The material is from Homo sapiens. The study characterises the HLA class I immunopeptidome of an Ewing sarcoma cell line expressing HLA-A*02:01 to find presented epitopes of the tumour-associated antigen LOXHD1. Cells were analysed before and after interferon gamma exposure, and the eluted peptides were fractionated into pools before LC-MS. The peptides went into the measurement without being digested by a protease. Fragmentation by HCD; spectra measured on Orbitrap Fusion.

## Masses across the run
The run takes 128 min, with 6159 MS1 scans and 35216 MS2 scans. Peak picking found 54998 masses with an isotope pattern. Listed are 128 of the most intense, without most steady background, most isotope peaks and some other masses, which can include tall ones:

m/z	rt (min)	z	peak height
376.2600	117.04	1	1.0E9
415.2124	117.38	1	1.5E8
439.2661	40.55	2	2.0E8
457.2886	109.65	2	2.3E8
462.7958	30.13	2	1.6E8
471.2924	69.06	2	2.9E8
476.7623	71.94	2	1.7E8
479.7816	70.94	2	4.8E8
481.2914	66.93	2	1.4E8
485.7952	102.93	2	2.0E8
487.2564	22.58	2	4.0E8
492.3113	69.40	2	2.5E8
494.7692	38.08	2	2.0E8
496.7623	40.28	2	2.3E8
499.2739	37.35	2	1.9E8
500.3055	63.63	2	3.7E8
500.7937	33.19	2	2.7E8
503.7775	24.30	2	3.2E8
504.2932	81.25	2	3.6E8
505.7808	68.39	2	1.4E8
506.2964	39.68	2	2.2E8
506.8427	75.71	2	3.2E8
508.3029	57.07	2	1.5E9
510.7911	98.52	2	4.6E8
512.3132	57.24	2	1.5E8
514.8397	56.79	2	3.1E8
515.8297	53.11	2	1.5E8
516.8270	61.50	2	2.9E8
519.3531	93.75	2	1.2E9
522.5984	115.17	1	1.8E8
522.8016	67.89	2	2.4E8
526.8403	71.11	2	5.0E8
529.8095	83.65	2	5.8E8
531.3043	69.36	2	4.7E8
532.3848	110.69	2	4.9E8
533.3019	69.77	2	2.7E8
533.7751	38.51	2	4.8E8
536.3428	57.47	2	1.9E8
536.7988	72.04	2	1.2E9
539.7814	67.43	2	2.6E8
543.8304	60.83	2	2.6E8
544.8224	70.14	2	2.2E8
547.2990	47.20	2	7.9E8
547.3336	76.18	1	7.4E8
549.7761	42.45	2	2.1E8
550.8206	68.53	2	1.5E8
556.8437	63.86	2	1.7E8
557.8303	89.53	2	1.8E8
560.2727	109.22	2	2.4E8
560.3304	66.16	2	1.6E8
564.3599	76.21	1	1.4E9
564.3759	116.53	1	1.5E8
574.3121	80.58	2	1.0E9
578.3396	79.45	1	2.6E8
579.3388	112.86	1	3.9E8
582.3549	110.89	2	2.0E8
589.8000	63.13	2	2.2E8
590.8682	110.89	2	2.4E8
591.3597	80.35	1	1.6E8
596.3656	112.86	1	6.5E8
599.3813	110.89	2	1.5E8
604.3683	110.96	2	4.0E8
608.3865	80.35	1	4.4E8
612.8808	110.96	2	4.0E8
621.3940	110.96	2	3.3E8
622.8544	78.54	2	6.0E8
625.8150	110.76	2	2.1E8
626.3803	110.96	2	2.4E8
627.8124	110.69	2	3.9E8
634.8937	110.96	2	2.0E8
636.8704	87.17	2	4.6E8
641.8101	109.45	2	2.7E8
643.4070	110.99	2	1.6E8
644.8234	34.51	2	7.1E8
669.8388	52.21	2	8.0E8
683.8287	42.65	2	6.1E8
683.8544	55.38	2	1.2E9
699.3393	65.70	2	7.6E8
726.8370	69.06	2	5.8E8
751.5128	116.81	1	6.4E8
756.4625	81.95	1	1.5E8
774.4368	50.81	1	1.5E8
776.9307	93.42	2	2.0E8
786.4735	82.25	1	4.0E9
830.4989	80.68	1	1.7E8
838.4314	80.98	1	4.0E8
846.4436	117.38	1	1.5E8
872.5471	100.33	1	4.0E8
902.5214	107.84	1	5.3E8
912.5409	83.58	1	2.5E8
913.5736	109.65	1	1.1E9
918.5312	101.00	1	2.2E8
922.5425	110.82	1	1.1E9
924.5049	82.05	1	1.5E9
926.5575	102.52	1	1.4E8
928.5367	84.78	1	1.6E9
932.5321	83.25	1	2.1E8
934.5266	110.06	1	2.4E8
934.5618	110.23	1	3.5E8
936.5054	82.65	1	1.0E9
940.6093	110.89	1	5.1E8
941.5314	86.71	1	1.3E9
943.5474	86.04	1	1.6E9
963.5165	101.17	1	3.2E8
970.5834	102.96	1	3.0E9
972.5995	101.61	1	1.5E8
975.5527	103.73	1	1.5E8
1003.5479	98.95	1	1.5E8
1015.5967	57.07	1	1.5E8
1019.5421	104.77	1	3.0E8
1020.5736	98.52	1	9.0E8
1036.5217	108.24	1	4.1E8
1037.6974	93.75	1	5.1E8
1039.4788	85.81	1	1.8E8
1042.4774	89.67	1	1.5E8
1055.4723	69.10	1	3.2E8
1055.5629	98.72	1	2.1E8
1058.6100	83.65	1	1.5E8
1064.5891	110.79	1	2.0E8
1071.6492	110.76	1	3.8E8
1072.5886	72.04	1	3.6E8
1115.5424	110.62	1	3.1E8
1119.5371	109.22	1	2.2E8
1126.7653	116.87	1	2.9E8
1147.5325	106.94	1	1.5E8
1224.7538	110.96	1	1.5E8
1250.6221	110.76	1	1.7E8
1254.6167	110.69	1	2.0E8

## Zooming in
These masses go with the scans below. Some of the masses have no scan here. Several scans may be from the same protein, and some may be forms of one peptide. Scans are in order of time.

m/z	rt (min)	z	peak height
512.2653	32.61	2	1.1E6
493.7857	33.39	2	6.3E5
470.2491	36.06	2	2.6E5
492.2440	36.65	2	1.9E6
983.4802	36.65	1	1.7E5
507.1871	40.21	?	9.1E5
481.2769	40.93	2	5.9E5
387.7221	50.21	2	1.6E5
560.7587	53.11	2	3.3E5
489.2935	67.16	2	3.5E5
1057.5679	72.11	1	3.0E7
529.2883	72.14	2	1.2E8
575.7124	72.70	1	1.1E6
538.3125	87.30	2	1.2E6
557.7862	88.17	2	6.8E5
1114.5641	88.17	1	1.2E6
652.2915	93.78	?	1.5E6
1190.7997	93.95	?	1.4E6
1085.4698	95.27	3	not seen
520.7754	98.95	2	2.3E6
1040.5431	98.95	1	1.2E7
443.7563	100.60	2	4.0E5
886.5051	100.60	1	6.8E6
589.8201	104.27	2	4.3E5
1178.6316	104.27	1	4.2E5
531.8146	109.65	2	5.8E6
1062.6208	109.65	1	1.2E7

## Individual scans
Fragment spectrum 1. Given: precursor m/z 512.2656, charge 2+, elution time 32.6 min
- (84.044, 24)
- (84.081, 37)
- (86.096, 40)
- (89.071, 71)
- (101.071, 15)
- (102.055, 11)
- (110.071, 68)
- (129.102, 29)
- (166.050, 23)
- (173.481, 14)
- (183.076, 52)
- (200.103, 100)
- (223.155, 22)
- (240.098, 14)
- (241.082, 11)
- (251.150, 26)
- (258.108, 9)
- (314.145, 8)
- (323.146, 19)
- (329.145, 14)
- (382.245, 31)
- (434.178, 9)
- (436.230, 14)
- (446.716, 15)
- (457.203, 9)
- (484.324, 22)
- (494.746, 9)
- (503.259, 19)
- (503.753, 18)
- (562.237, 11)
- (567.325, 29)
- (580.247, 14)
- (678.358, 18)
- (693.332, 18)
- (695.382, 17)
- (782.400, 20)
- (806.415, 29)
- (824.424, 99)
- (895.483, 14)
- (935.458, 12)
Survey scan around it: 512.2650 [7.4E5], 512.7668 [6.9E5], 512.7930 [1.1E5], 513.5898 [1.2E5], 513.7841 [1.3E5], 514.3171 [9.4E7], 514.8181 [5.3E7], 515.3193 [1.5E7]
Best hit: AQEQGQHLI
Match confidence: high
Interpreted peaks: 84.044 imm(E-H2O), 86.096 imm(L/I), 101.071 imm(Q), 102.055 imm(E), 110.071 imm(H), 183.076 b2-NH3, 200.103 b2, 223.155 internal-HL-CO, 240.098 internal-QE-H2O, 251.150 internal-HL, 258.108 internal-QE, 314.145 internal-QGQ, 323.146 internal-GQH, 329.145 b3, 382.245 y3, 436.230 internal-GQHL, 446.716 b8(2+), 457.203 b4, 503.259 precursor-H2O(2+), 503.753 precursor-NH3(2+), 567.325 y5, 678.358 y6-NH3, 695.382 y6, 806.415 y7-H2O, 824.424 y7, 935.458 y8-NH3

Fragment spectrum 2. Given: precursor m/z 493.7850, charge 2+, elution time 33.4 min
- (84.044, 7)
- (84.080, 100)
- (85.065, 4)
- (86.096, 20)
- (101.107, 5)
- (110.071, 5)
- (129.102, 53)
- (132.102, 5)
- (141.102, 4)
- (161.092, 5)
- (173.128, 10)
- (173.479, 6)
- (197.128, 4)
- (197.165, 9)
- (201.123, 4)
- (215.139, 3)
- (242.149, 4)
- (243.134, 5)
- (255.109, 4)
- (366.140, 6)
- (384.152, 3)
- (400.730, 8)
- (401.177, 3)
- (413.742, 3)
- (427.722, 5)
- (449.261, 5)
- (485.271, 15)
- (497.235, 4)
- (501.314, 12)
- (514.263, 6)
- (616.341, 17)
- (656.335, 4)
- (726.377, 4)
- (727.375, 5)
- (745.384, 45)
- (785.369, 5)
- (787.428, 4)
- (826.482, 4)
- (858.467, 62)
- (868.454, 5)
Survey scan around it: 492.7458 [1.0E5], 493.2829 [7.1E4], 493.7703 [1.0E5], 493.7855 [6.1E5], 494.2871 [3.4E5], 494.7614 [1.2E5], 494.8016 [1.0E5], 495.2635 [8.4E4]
Best hit: KLEDRLAAA
Match confidence: high
Interpreted peaks: 84.044 imm(E-H2O), 84.080 imm(K-NH3), 86.096 imm(L/I), 101.107 a1, 161.092 y2, 215.139 internal-LE-CO, 243.134 internal-LE, 401.177 internal-EDR, 413.742 b7(2+), 449.261 b8(2+), 485.271 precursor-NH3(2+), 501.314 y5, 514.263 internal-LEDR, 616.341 y6, 727.375 y7-H2O, 745.384 y7, 826.482 b7, 858.467 y8

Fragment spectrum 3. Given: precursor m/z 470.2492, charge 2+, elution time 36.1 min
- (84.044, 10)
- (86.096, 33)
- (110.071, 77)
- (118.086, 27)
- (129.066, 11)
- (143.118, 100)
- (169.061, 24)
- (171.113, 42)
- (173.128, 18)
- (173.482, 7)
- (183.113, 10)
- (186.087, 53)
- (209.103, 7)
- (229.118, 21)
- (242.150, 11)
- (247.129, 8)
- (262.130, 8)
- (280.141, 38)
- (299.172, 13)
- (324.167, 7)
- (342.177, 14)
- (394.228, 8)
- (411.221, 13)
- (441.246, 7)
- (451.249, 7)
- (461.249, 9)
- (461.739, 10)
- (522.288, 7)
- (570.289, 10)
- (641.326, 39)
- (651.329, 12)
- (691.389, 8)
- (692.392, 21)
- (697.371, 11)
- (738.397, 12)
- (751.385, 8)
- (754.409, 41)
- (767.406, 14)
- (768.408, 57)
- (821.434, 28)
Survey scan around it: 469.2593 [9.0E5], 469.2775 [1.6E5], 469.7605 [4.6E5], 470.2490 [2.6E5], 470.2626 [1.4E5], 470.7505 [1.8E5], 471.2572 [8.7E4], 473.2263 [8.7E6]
Best hit: GQLAEVHSV
Match confidence: high
Interpreted peaks: 84.044 imm(E-H2O), 86.096 imm(L/I), 110.071 imm(H), 118.086 y1, 169.061 b2-NH3, 186.087 b2, 229.118 internal-EV, 242.150 internal-QL, 299.172 b3, 324.167 y3-H2O, 342.177 y3, 441.246 y4, 461.739 precursor-NH3(2+), 570.289 y5, 641.326 y6, 754.409 y7

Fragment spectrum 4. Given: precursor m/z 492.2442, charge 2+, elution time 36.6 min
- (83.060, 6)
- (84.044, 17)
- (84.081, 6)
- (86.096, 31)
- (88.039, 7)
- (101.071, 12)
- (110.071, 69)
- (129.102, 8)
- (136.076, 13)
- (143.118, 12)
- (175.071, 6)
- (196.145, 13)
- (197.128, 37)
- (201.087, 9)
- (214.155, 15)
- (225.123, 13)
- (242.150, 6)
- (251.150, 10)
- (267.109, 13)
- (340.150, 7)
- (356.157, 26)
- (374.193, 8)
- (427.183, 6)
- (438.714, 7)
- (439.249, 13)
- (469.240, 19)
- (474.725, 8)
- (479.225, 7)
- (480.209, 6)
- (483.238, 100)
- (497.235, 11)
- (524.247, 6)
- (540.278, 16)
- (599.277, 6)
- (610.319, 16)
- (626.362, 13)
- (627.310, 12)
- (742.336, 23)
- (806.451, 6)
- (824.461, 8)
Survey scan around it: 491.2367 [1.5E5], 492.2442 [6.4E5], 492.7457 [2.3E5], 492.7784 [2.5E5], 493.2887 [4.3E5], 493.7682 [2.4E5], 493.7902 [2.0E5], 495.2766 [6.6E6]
Best hit: QLDSALHEA
Match confidence: high
Interpreted peaks: 84.044 imm(E-H2O), 86.096 imm(L/I), 88.039 imm(D), 101.071 a1, 110.071 imm(H), 201.087 y2-H2O, 214.155 a2, 225.123 b2-NH3, 242.150 b2, 251.150 internal-LH, 267.109 internal-HE, 340.150 b3-NH3, 356.157 y3, 374.193 b7-H2O(2+), 427.183 b4-NH3, 438.714 b8-H2O(2+), 469.240 y4, 483.238 precursor-H2O(2+), 497.235 b5-H2O, 540.278 y5, 610.319 b6-H2O, 627.310 y6, 742.336 y7

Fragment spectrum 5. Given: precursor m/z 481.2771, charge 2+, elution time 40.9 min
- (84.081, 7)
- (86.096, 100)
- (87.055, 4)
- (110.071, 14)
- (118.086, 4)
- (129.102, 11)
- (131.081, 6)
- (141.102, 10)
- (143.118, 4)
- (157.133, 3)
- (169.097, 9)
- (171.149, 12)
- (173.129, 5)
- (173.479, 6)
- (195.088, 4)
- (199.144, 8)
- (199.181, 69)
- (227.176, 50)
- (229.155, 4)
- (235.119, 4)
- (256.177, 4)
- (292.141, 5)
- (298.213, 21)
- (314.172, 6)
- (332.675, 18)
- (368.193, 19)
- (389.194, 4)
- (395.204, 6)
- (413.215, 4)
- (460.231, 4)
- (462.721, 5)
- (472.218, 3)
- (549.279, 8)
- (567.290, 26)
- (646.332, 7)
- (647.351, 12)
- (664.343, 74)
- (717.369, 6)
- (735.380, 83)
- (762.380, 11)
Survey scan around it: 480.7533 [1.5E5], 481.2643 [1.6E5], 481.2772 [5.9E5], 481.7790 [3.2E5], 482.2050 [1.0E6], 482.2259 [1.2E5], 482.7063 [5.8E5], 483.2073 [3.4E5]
Best hit: IIAPPGHTGV
Match confidence: high
Interpreted peaks: 86.096 imm(L/I), 110.071 imm(H), 118.086 y1, 141.102 internal-AP-CO, 169.097 internal-AP, 195.088 internal-GH, 199.181 a2, 227.176 b2, 292.141 internal-PGH, 298.213 b3, 332.675 y7(2+), 368.193 y8(2+), 389.194 internal-PPGH, 395.204 y4-H2O, 413.215 y4, 549.279 y6-H2O, 567.290 y6, 646.332 y7-H2O, 664.343 y7, 717.369 y8-H2O, 735.380 y8

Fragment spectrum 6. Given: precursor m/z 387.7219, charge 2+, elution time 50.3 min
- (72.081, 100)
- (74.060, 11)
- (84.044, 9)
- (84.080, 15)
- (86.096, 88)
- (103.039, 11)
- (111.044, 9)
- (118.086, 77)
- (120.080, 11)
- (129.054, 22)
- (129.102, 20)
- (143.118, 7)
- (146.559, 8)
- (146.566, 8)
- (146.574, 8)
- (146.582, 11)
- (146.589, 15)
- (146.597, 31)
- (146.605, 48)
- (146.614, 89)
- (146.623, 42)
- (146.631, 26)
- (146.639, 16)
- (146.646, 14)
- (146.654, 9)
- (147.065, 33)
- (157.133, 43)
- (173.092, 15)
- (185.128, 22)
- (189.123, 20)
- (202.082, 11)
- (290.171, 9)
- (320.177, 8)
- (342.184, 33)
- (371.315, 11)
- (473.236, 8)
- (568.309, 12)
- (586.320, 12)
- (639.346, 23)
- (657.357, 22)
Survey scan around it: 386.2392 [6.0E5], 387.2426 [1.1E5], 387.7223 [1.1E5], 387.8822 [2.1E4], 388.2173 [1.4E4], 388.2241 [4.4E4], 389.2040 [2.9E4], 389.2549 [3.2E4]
Best hit: ATLAGATAV
Match confidence: low
Lower-ranked matches: ALSGGVTAV - very low
Different peptides fit this precursor.
Interpreted peaks, assuming the first: 72.081 imm(V), 74.060 imm(T), 86.096 imm(L/I), 118.086 y1, 173.092 b2, 189.123 y2, 290.171 y3, 568.309 b7-H2O, 586.320 b7, 639.346 b8-H2O, 657.357 b8

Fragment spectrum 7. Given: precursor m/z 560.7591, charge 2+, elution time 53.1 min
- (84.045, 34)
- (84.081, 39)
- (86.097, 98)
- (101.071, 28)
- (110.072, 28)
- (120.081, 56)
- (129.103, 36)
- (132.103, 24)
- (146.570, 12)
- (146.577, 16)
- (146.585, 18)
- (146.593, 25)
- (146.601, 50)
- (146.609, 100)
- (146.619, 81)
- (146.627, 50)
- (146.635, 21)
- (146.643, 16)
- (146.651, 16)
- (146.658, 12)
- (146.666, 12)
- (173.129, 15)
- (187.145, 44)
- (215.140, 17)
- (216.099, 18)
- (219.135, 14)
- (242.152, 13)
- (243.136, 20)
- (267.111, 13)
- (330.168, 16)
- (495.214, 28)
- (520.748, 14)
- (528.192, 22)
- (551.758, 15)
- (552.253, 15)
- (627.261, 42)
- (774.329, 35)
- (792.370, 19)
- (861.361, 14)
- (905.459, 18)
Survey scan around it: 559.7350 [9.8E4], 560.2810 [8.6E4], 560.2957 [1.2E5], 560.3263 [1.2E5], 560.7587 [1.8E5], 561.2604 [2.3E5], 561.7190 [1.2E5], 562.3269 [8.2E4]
Best hit: NM[Oxidation]HEVFSQL
Match confidence: high
Interpreted peaks: 84.045 imm(E-H2O), 86.097 imm(L/I), 101.071 imm(Q), 110.072 imm(H), 120.081 imm(F), 132.103 y1, 242.152 y2-H2O, 243.136 y2-NH3, 330.168 y3-NH3, 495.214 b8(2+), 528.192 b4, 551.758 precursor-H2O(2+), 552.253 precursor-NH3(2+), 627.261 b5, 774.329 b6, 861.361 b7

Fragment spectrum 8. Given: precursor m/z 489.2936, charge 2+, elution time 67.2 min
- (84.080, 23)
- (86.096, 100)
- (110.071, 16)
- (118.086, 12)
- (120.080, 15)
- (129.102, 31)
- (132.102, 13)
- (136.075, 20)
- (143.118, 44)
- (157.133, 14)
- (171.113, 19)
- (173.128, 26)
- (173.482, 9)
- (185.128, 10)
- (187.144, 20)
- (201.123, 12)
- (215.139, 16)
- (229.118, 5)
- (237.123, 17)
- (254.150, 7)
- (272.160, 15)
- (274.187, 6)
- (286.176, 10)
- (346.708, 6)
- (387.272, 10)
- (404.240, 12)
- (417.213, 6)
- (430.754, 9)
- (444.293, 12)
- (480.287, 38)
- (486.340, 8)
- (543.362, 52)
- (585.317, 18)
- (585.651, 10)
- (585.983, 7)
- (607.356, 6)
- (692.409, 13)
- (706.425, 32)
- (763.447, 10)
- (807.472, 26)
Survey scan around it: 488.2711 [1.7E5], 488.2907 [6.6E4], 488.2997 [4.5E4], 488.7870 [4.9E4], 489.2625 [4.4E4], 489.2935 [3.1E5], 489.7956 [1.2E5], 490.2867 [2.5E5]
Best hit: GLTYGVIRV
Match confidence: high
Interpreted peaks: 86.096 imm(L/I), 118.086 y1, 136.075 imm(Y), 143.118 a2, 171.113 b2, 187.144 internal-LT-CO, 215.139 internal-LT, 254.150 b3-H2O, 272.160 b3, 274.187 y2, 387.272 y3, 404.240 y7(2+), 417.213 b4-H2O, 430.754 b8(2+), 480.287 precursor-H2O(2+), 486.340 y4, 543.362 y5, 706.425 y6, 807.472 y7

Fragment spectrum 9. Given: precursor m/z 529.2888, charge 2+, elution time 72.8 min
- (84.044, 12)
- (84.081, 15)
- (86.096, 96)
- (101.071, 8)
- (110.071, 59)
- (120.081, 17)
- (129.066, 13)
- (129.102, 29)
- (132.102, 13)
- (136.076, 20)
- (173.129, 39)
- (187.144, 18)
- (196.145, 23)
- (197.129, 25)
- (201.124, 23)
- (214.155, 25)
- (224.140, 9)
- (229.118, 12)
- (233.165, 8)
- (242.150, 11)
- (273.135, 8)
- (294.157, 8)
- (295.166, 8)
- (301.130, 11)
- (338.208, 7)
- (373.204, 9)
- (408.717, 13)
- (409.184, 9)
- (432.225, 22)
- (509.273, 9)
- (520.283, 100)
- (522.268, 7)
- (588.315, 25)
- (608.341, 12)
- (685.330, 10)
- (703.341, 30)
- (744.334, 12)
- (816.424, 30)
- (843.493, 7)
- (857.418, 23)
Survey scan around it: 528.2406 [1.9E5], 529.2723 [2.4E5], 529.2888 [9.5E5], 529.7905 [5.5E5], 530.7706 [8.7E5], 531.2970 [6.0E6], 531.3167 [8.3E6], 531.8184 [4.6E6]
Best hit: QILDGVHYL
Match confidence: high
Interpreted peaks: 84.044 imm(Q-NH3), 86.096 imm(L/I), 101.071 a1, 110.071 imm(H), 132.102 y1, 136.076 imm(Y), 201.124 internal-LD-CO, 214.155 a2, 224.140 b2-H2O, 229.118 internal-LD, 242.150 b2, 273.135 internal-HY-CO, 294.157 internal-GVH, 295.166 y2, 301.130 internal-HY, 338.208 b3-NH3, 373.204 b7-H2O(2+), 408.717 y7(2+), 409.184 internal-DGVH, 432.225 y3, 509.273 b5-H2O, 520.283 precursor-H2O(2+), 588.315 y5, 608.341 b6-H2O, 685.330 y6-H2O, 703.341 y6, 816.424 y7

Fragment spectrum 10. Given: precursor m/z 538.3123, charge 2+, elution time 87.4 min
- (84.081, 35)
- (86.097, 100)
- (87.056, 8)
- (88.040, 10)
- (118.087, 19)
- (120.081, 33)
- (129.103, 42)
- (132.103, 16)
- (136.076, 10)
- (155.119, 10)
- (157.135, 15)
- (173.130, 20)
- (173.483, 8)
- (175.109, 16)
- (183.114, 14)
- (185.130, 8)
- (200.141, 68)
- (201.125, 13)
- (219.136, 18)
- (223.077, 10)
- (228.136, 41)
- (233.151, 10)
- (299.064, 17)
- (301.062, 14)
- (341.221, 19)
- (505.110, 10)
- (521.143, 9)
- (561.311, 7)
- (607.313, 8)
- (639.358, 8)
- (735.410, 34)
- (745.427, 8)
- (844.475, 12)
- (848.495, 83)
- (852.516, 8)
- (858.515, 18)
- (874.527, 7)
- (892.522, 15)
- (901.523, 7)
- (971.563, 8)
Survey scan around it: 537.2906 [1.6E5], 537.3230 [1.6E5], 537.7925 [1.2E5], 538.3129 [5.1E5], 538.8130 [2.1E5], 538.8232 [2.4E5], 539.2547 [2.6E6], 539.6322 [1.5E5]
Best hit: NLLKIGDFGV
Match confidence: high
Interpreted peaks: 84.081 imm(K-NH3), 86.097 imm(L/I), 87.056 a1, 88.040 imm(D), 118.087 y1, 120.081 imm(F), 175.109 y2, 200.141 a2, 228.136 b2, 341.221 b3, 607.313 y6, 735.410 y7, 848.495 y8, 901.523 b8

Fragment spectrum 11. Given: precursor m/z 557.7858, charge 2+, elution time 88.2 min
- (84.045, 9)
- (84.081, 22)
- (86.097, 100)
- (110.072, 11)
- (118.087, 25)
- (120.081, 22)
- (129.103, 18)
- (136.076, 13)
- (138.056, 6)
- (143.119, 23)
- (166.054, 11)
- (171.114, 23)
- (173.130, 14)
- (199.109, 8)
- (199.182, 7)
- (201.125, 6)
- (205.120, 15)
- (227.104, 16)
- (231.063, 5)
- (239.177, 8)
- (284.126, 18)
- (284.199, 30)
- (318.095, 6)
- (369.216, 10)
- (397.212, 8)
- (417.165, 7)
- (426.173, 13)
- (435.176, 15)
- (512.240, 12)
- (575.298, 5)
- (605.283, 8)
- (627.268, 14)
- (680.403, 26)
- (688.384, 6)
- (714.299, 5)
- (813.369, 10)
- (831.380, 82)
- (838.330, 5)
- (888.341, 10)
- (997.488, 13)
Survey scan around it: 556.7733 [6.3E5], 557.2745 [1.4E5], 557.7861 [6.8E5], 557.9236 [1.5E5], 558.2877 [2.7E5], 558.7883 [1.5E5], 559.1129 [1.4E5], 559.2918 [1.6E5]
Best hit: GLLPEGIDDSV
Match confidence: high
Interpreted peaks: 84.045 imm(E-H2O), 86.097 imm(L/I), 118.087 y1, 143.119 a2, 171.114 b2, 199.109 internal-PE-CO, 205.120 y2, 227.104 internal-PE, 231.063 internal-DD, 284.126 internal-PEG, 284.199 b3, 318.095 internal-DDS, 397.212 internal-LPEG, 417.165 y4-H2O, 435.176 y4, 512.240 internal-PEGID, 605.283 y6, 627.268 internal-PEGIDD, 680.403 b7, 813.369 y8-H2O, 831.380 y8, 997.488 b10

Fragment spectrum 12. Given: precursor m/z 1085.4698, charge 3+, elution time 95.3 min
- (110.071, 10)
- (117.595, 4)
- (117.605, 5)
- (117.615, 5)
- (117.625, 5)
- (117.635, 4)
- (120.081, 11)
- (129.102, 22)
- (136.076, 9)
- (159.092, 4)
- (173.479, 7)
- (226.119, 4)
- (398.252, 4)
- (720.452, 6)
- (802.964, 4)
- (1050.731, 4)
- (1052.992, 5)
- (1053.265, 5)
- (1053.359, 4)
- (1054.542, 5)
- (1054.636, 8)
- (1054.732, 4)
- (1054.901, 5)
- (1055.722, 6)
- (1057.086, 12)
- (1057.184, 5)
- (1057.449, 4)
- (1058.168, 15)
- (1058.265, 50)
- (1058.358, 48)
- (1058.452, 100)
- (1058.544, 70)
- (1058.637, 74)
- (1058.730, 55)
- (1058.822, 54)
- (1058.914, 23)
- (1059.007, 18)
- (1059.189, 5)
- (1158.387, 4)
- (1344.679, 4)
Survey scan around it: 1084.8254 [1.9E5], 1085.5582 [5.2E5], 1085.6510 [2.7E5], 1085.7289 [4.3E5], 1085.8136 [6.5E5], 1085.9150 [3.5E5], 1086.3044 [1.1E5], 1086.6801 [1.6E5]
Best hit: unknown

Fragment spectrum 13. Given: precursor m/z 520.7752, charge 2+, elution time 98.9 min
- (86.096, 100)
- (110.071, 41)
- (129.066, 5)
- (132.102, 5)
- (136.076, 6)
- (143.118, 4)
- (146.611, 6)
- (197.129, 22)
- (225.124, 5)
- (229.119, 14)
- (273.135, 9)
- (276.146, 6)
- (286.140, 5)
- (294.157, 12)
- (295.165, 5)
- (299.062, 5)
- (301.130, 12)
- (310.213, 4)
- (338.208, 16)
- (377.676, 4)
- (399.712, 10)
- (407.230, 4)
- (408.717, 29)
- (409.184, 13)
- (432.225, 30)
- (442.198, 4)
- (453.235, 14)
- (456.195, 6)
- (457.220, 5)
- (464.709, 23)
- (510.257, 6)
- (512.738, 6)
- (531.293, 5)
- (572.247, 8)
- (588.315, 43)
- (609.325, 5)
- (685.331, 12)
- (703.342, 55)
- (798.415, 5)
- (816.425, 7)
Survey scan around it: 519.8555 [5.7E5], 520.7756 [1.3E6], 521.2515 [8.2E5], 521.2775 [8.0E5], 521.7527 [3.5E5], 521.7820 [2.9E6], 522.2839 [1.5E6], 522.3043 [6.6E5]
Compared with scan 9, the neutral mass is about 17.03 Da lighter. The peaks in common include scan 9's y1, y2, y3, y5, y6, y7 and y7(2+). Moved by the same mass: that scan's b2 to 225.124.
Best hit: [Gln->pyro-Glu]-QILDGVHYL
Match confidence: high
Interpreted peaks: 86.096 imm(L/I), 110.071 imm(H), 132.102 y1, 136.076 imm(Y), 197.129 a2, 225.124 b2, 229.119 internal-LD, 273.135 internal-HY-CO, 286.140 internal-LDG, 294.157 internal-GVH, 295.165 y2, 301.130 internal-HY, 310.213 a3, 338.208 b3, 399.712 y7-H2O(2+), 408.717 y7(2+), 409.184 internal-DGVH, 432.225 y3, 453.235 b4, 457.220 internal-GVHY, 510.257 b5, 531.293 y4, 588.315 y5, 609.325 b6, 685.331 y6-H2O, 703.342 y6, 798.415 y7-H2O, 816.425 y7

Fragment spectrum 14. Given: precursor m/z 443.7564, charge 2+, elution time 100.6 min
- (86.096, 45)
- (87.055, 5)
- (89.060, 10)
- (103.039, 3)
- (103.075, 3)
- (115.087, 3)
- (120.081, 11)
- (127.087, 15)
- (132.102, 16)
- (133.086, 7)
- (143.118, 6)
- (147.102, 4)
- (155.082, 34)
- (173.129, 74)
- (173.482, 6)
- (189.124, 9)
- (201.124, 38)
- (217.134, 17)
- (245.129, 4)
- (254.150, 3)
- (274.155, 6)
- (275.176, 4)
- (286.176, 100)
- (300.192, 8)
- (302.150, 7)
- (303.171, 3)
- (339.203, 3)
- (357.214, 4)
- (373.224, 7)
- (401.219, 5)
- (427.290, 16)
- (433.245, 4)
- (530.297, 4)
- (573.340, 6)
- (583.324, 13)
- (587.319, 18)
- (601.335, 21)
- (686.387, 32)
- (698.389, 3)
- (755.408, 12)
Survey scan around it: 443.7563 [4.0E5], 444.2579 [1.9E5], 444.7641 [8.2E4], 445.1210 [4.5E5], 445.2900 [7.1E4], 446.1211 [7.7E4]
Best hit: SLVGPFPGL
Match confidence: high
Interpreted peaks: 86.096 imm(L/I), 120.081 imm(F), 127.087 internal-GP-CO, 132.102 y1, 155.082 internal-GP, 173.129 a2, 189.124 y2, 201.124 b2, 217.134 internal-PF-CO, 245.129 internal-PF, 254.150 internal-VGP, 286.176 y3, 300.192 b3, 302.150 internal-GPF, 339.203 b4-H2O, 357.214 b4, 401.219 internal-VGPF, 433.245 y4, 530.297 y5, 573.340 a6, 583.324 b6-H2O, 587.319 y6, 601.335 b6, 686.387 y7, 698.389 b7, 755.408 b8

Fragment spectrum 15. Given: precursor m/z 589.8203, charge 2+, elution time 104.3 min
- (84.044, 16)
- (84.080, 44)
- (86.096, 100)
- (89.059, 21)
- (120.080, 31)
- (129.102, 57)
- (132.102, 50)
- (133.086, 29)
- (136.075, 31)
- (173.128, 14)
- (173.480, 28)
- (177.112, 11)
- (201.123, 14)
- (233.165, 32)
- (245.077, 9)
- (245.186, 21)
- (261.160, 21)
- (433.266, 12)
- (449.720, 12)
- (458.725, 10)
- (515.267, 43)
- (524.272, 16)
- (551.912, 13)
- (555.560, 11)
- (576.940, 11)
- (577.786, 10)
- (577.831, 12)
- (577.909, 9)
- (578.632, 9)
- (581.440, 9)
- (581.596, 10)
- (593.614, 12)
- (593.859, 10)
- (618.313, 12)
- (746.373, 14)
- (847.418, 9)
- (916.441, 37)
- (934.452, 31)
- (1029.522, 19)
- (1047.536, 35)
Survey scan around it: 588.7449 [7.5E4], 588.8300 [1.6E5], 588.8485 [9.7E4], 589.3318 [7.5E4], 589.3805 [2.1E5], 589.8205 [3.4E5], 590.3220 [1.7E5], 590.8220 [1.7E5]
Best hit: FLLDEQTSLL
Match confidence: high
Interpreted peaks: 84.044 imm(E-H2O), 86.096 imm(L/I), 120.080 imm(F), 132.102 y1, 173.128 internal-SL-CO, 201.123 internal-SL, 233.165 a2, 245.077 internal-DE, 245.186 y2, 261.160 b2, 433.266 y4, 618.313 b5, 746.373 b6, 847.418 b7, 916.441 b8-H2O, 934.452 b8, 1029.522 b9-H2O, 1047.536 b9

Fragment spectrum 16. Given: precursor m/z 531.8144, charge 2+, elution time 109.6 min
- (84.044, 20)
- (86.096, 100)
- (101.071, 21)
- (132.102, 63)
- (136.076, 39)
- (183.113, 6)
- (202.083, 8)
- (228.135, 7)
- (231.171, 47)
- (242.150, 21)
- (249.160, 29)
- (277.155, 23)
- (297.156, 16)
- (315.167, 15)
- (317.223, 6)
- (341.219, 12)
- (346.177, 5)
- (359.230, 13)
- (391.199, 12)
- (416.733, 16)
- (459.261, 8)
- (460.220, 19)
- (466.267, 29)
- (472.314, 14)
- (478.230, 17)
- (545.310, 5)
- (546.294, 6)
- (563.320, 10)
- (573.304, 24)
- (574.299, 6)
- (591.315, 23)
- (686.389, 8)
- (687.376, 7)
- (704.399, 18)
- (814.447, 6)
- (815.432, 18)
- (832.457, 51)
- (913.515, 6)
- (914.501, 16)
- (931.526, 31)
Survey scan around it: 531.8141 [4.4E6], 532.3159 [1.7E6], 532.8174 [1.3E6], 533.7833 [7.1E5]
Best hit: YLNSILQVL
Match confidence: high
Interpreted peaks: 84.044 imm(Q-NH3), 86.096 imm(L/I), 101.071 imm(Q), 132.102 y1, 136.076 imm(Y), 202.083 internal-NS, 228.135 internal-LN, 231.171 y2, 242.150 internal-LQ, 249.160 a2, 277.155 b2, 297.156 internal-LNS-H2O, 315.167 internal-LNS, 341.219 y3-H2O, 359.230 y3, 391.199 b3, 460.220 b4-H2O, 472.314 y4, 478.230 b4, 563.320 a5, 573.304 b5-H2O, 591.315 b5, 686.389 b6-H2O, 687.376 b6-NH3, 704.399 b6, 814.447 b7-H2O, 815.432 b7-NH3, 832.457 b7, 913.515 b8-H2O, 914.501 b8-NH3, 931.526 b8

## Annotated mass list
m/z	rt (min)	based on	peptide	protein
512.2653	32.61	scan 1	AQEQGQHLI	SFSWAP
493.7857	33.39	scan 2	KLEDRLAAA	SFSWAP
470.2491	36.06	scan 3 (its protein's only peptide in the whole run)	GQLAEVHSV	DDX59 (rests on one peptide)
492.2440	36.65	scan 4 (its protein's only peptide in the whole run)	QLDSALHEA	MPHOSPH9 (rests on one peptide)
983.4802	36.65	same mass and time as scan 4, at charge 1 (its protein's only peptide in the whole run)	QLDSALHEA	MPHOSPH9 (rests on one peptide)
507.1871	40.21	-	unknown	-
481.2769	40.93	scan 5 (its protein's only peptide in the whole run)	IIAPPGHTGV	DTX2 (rests on one peptide)
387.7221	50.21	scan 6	ATLAGATAV (only a guess)	-
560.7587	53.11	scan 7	NM[Oxidation]HEVFSQL	INTS5
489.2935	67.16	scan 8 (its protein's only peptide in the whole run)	GLTYGVIRV	DIP2C (rests on one peptide)
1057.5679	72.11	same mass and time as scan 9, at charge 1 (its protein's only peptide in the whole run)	QILDGVHYL	DAPK3 (rests on one peptide)
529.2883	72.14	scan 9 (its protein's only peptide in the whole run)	QILDGVHYL	DAPK3 (rests on one peptide)
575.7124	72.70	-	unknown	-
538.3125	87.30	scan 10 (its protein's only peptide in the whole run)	NLLKIGDFGV	NEK11 (rests on one peptide)
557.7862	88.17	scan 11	GLLPEGIDDSV	AHCTF1
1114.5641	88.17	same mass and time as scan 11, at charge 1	GLLPEGIDDSV	AHCTF1
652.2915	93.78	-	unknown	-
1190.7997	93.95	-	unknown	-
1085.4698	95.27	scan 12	unknown	-
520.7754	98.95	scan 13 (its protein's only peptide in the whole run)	[Gln->pyro-Glu]-QILDGVHYL	DAPK3 (rests on one peptide)
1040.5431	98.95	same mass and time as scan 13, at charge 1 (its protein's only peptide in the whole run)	[Gln->pyro-Glu]-QILDGVHYL	DAPK3 (rests on one peptide)
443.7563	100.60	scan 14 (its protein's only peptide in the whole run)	SLVGPFPGL	CPVL (rests on one peptide)
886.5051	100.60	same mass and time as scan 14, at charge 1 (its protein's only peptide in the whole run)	SLVGPFPGL	CPVL (rests on one peptide)
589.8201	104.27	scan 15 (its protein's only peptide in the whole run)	FLLDEQTSLL	CLPTM1L (rests on one peptide)
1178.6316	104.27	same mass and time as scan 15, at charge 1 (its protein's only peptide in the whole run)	FLLDEQTSLL	CLPTM1L (rests on one peptide)
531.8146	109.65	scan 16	YLNSILQVL	USP1
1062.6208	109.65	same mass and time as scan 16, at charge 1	YLNSILQVL	USP1

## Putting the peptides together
- Scans 1 and 2: 2 peptides of Splicing factor, suppressor of white-apricot homolog (SFSWAP, Q12872). These scans cover residues 53-61 and 654-662 of its 951 residues.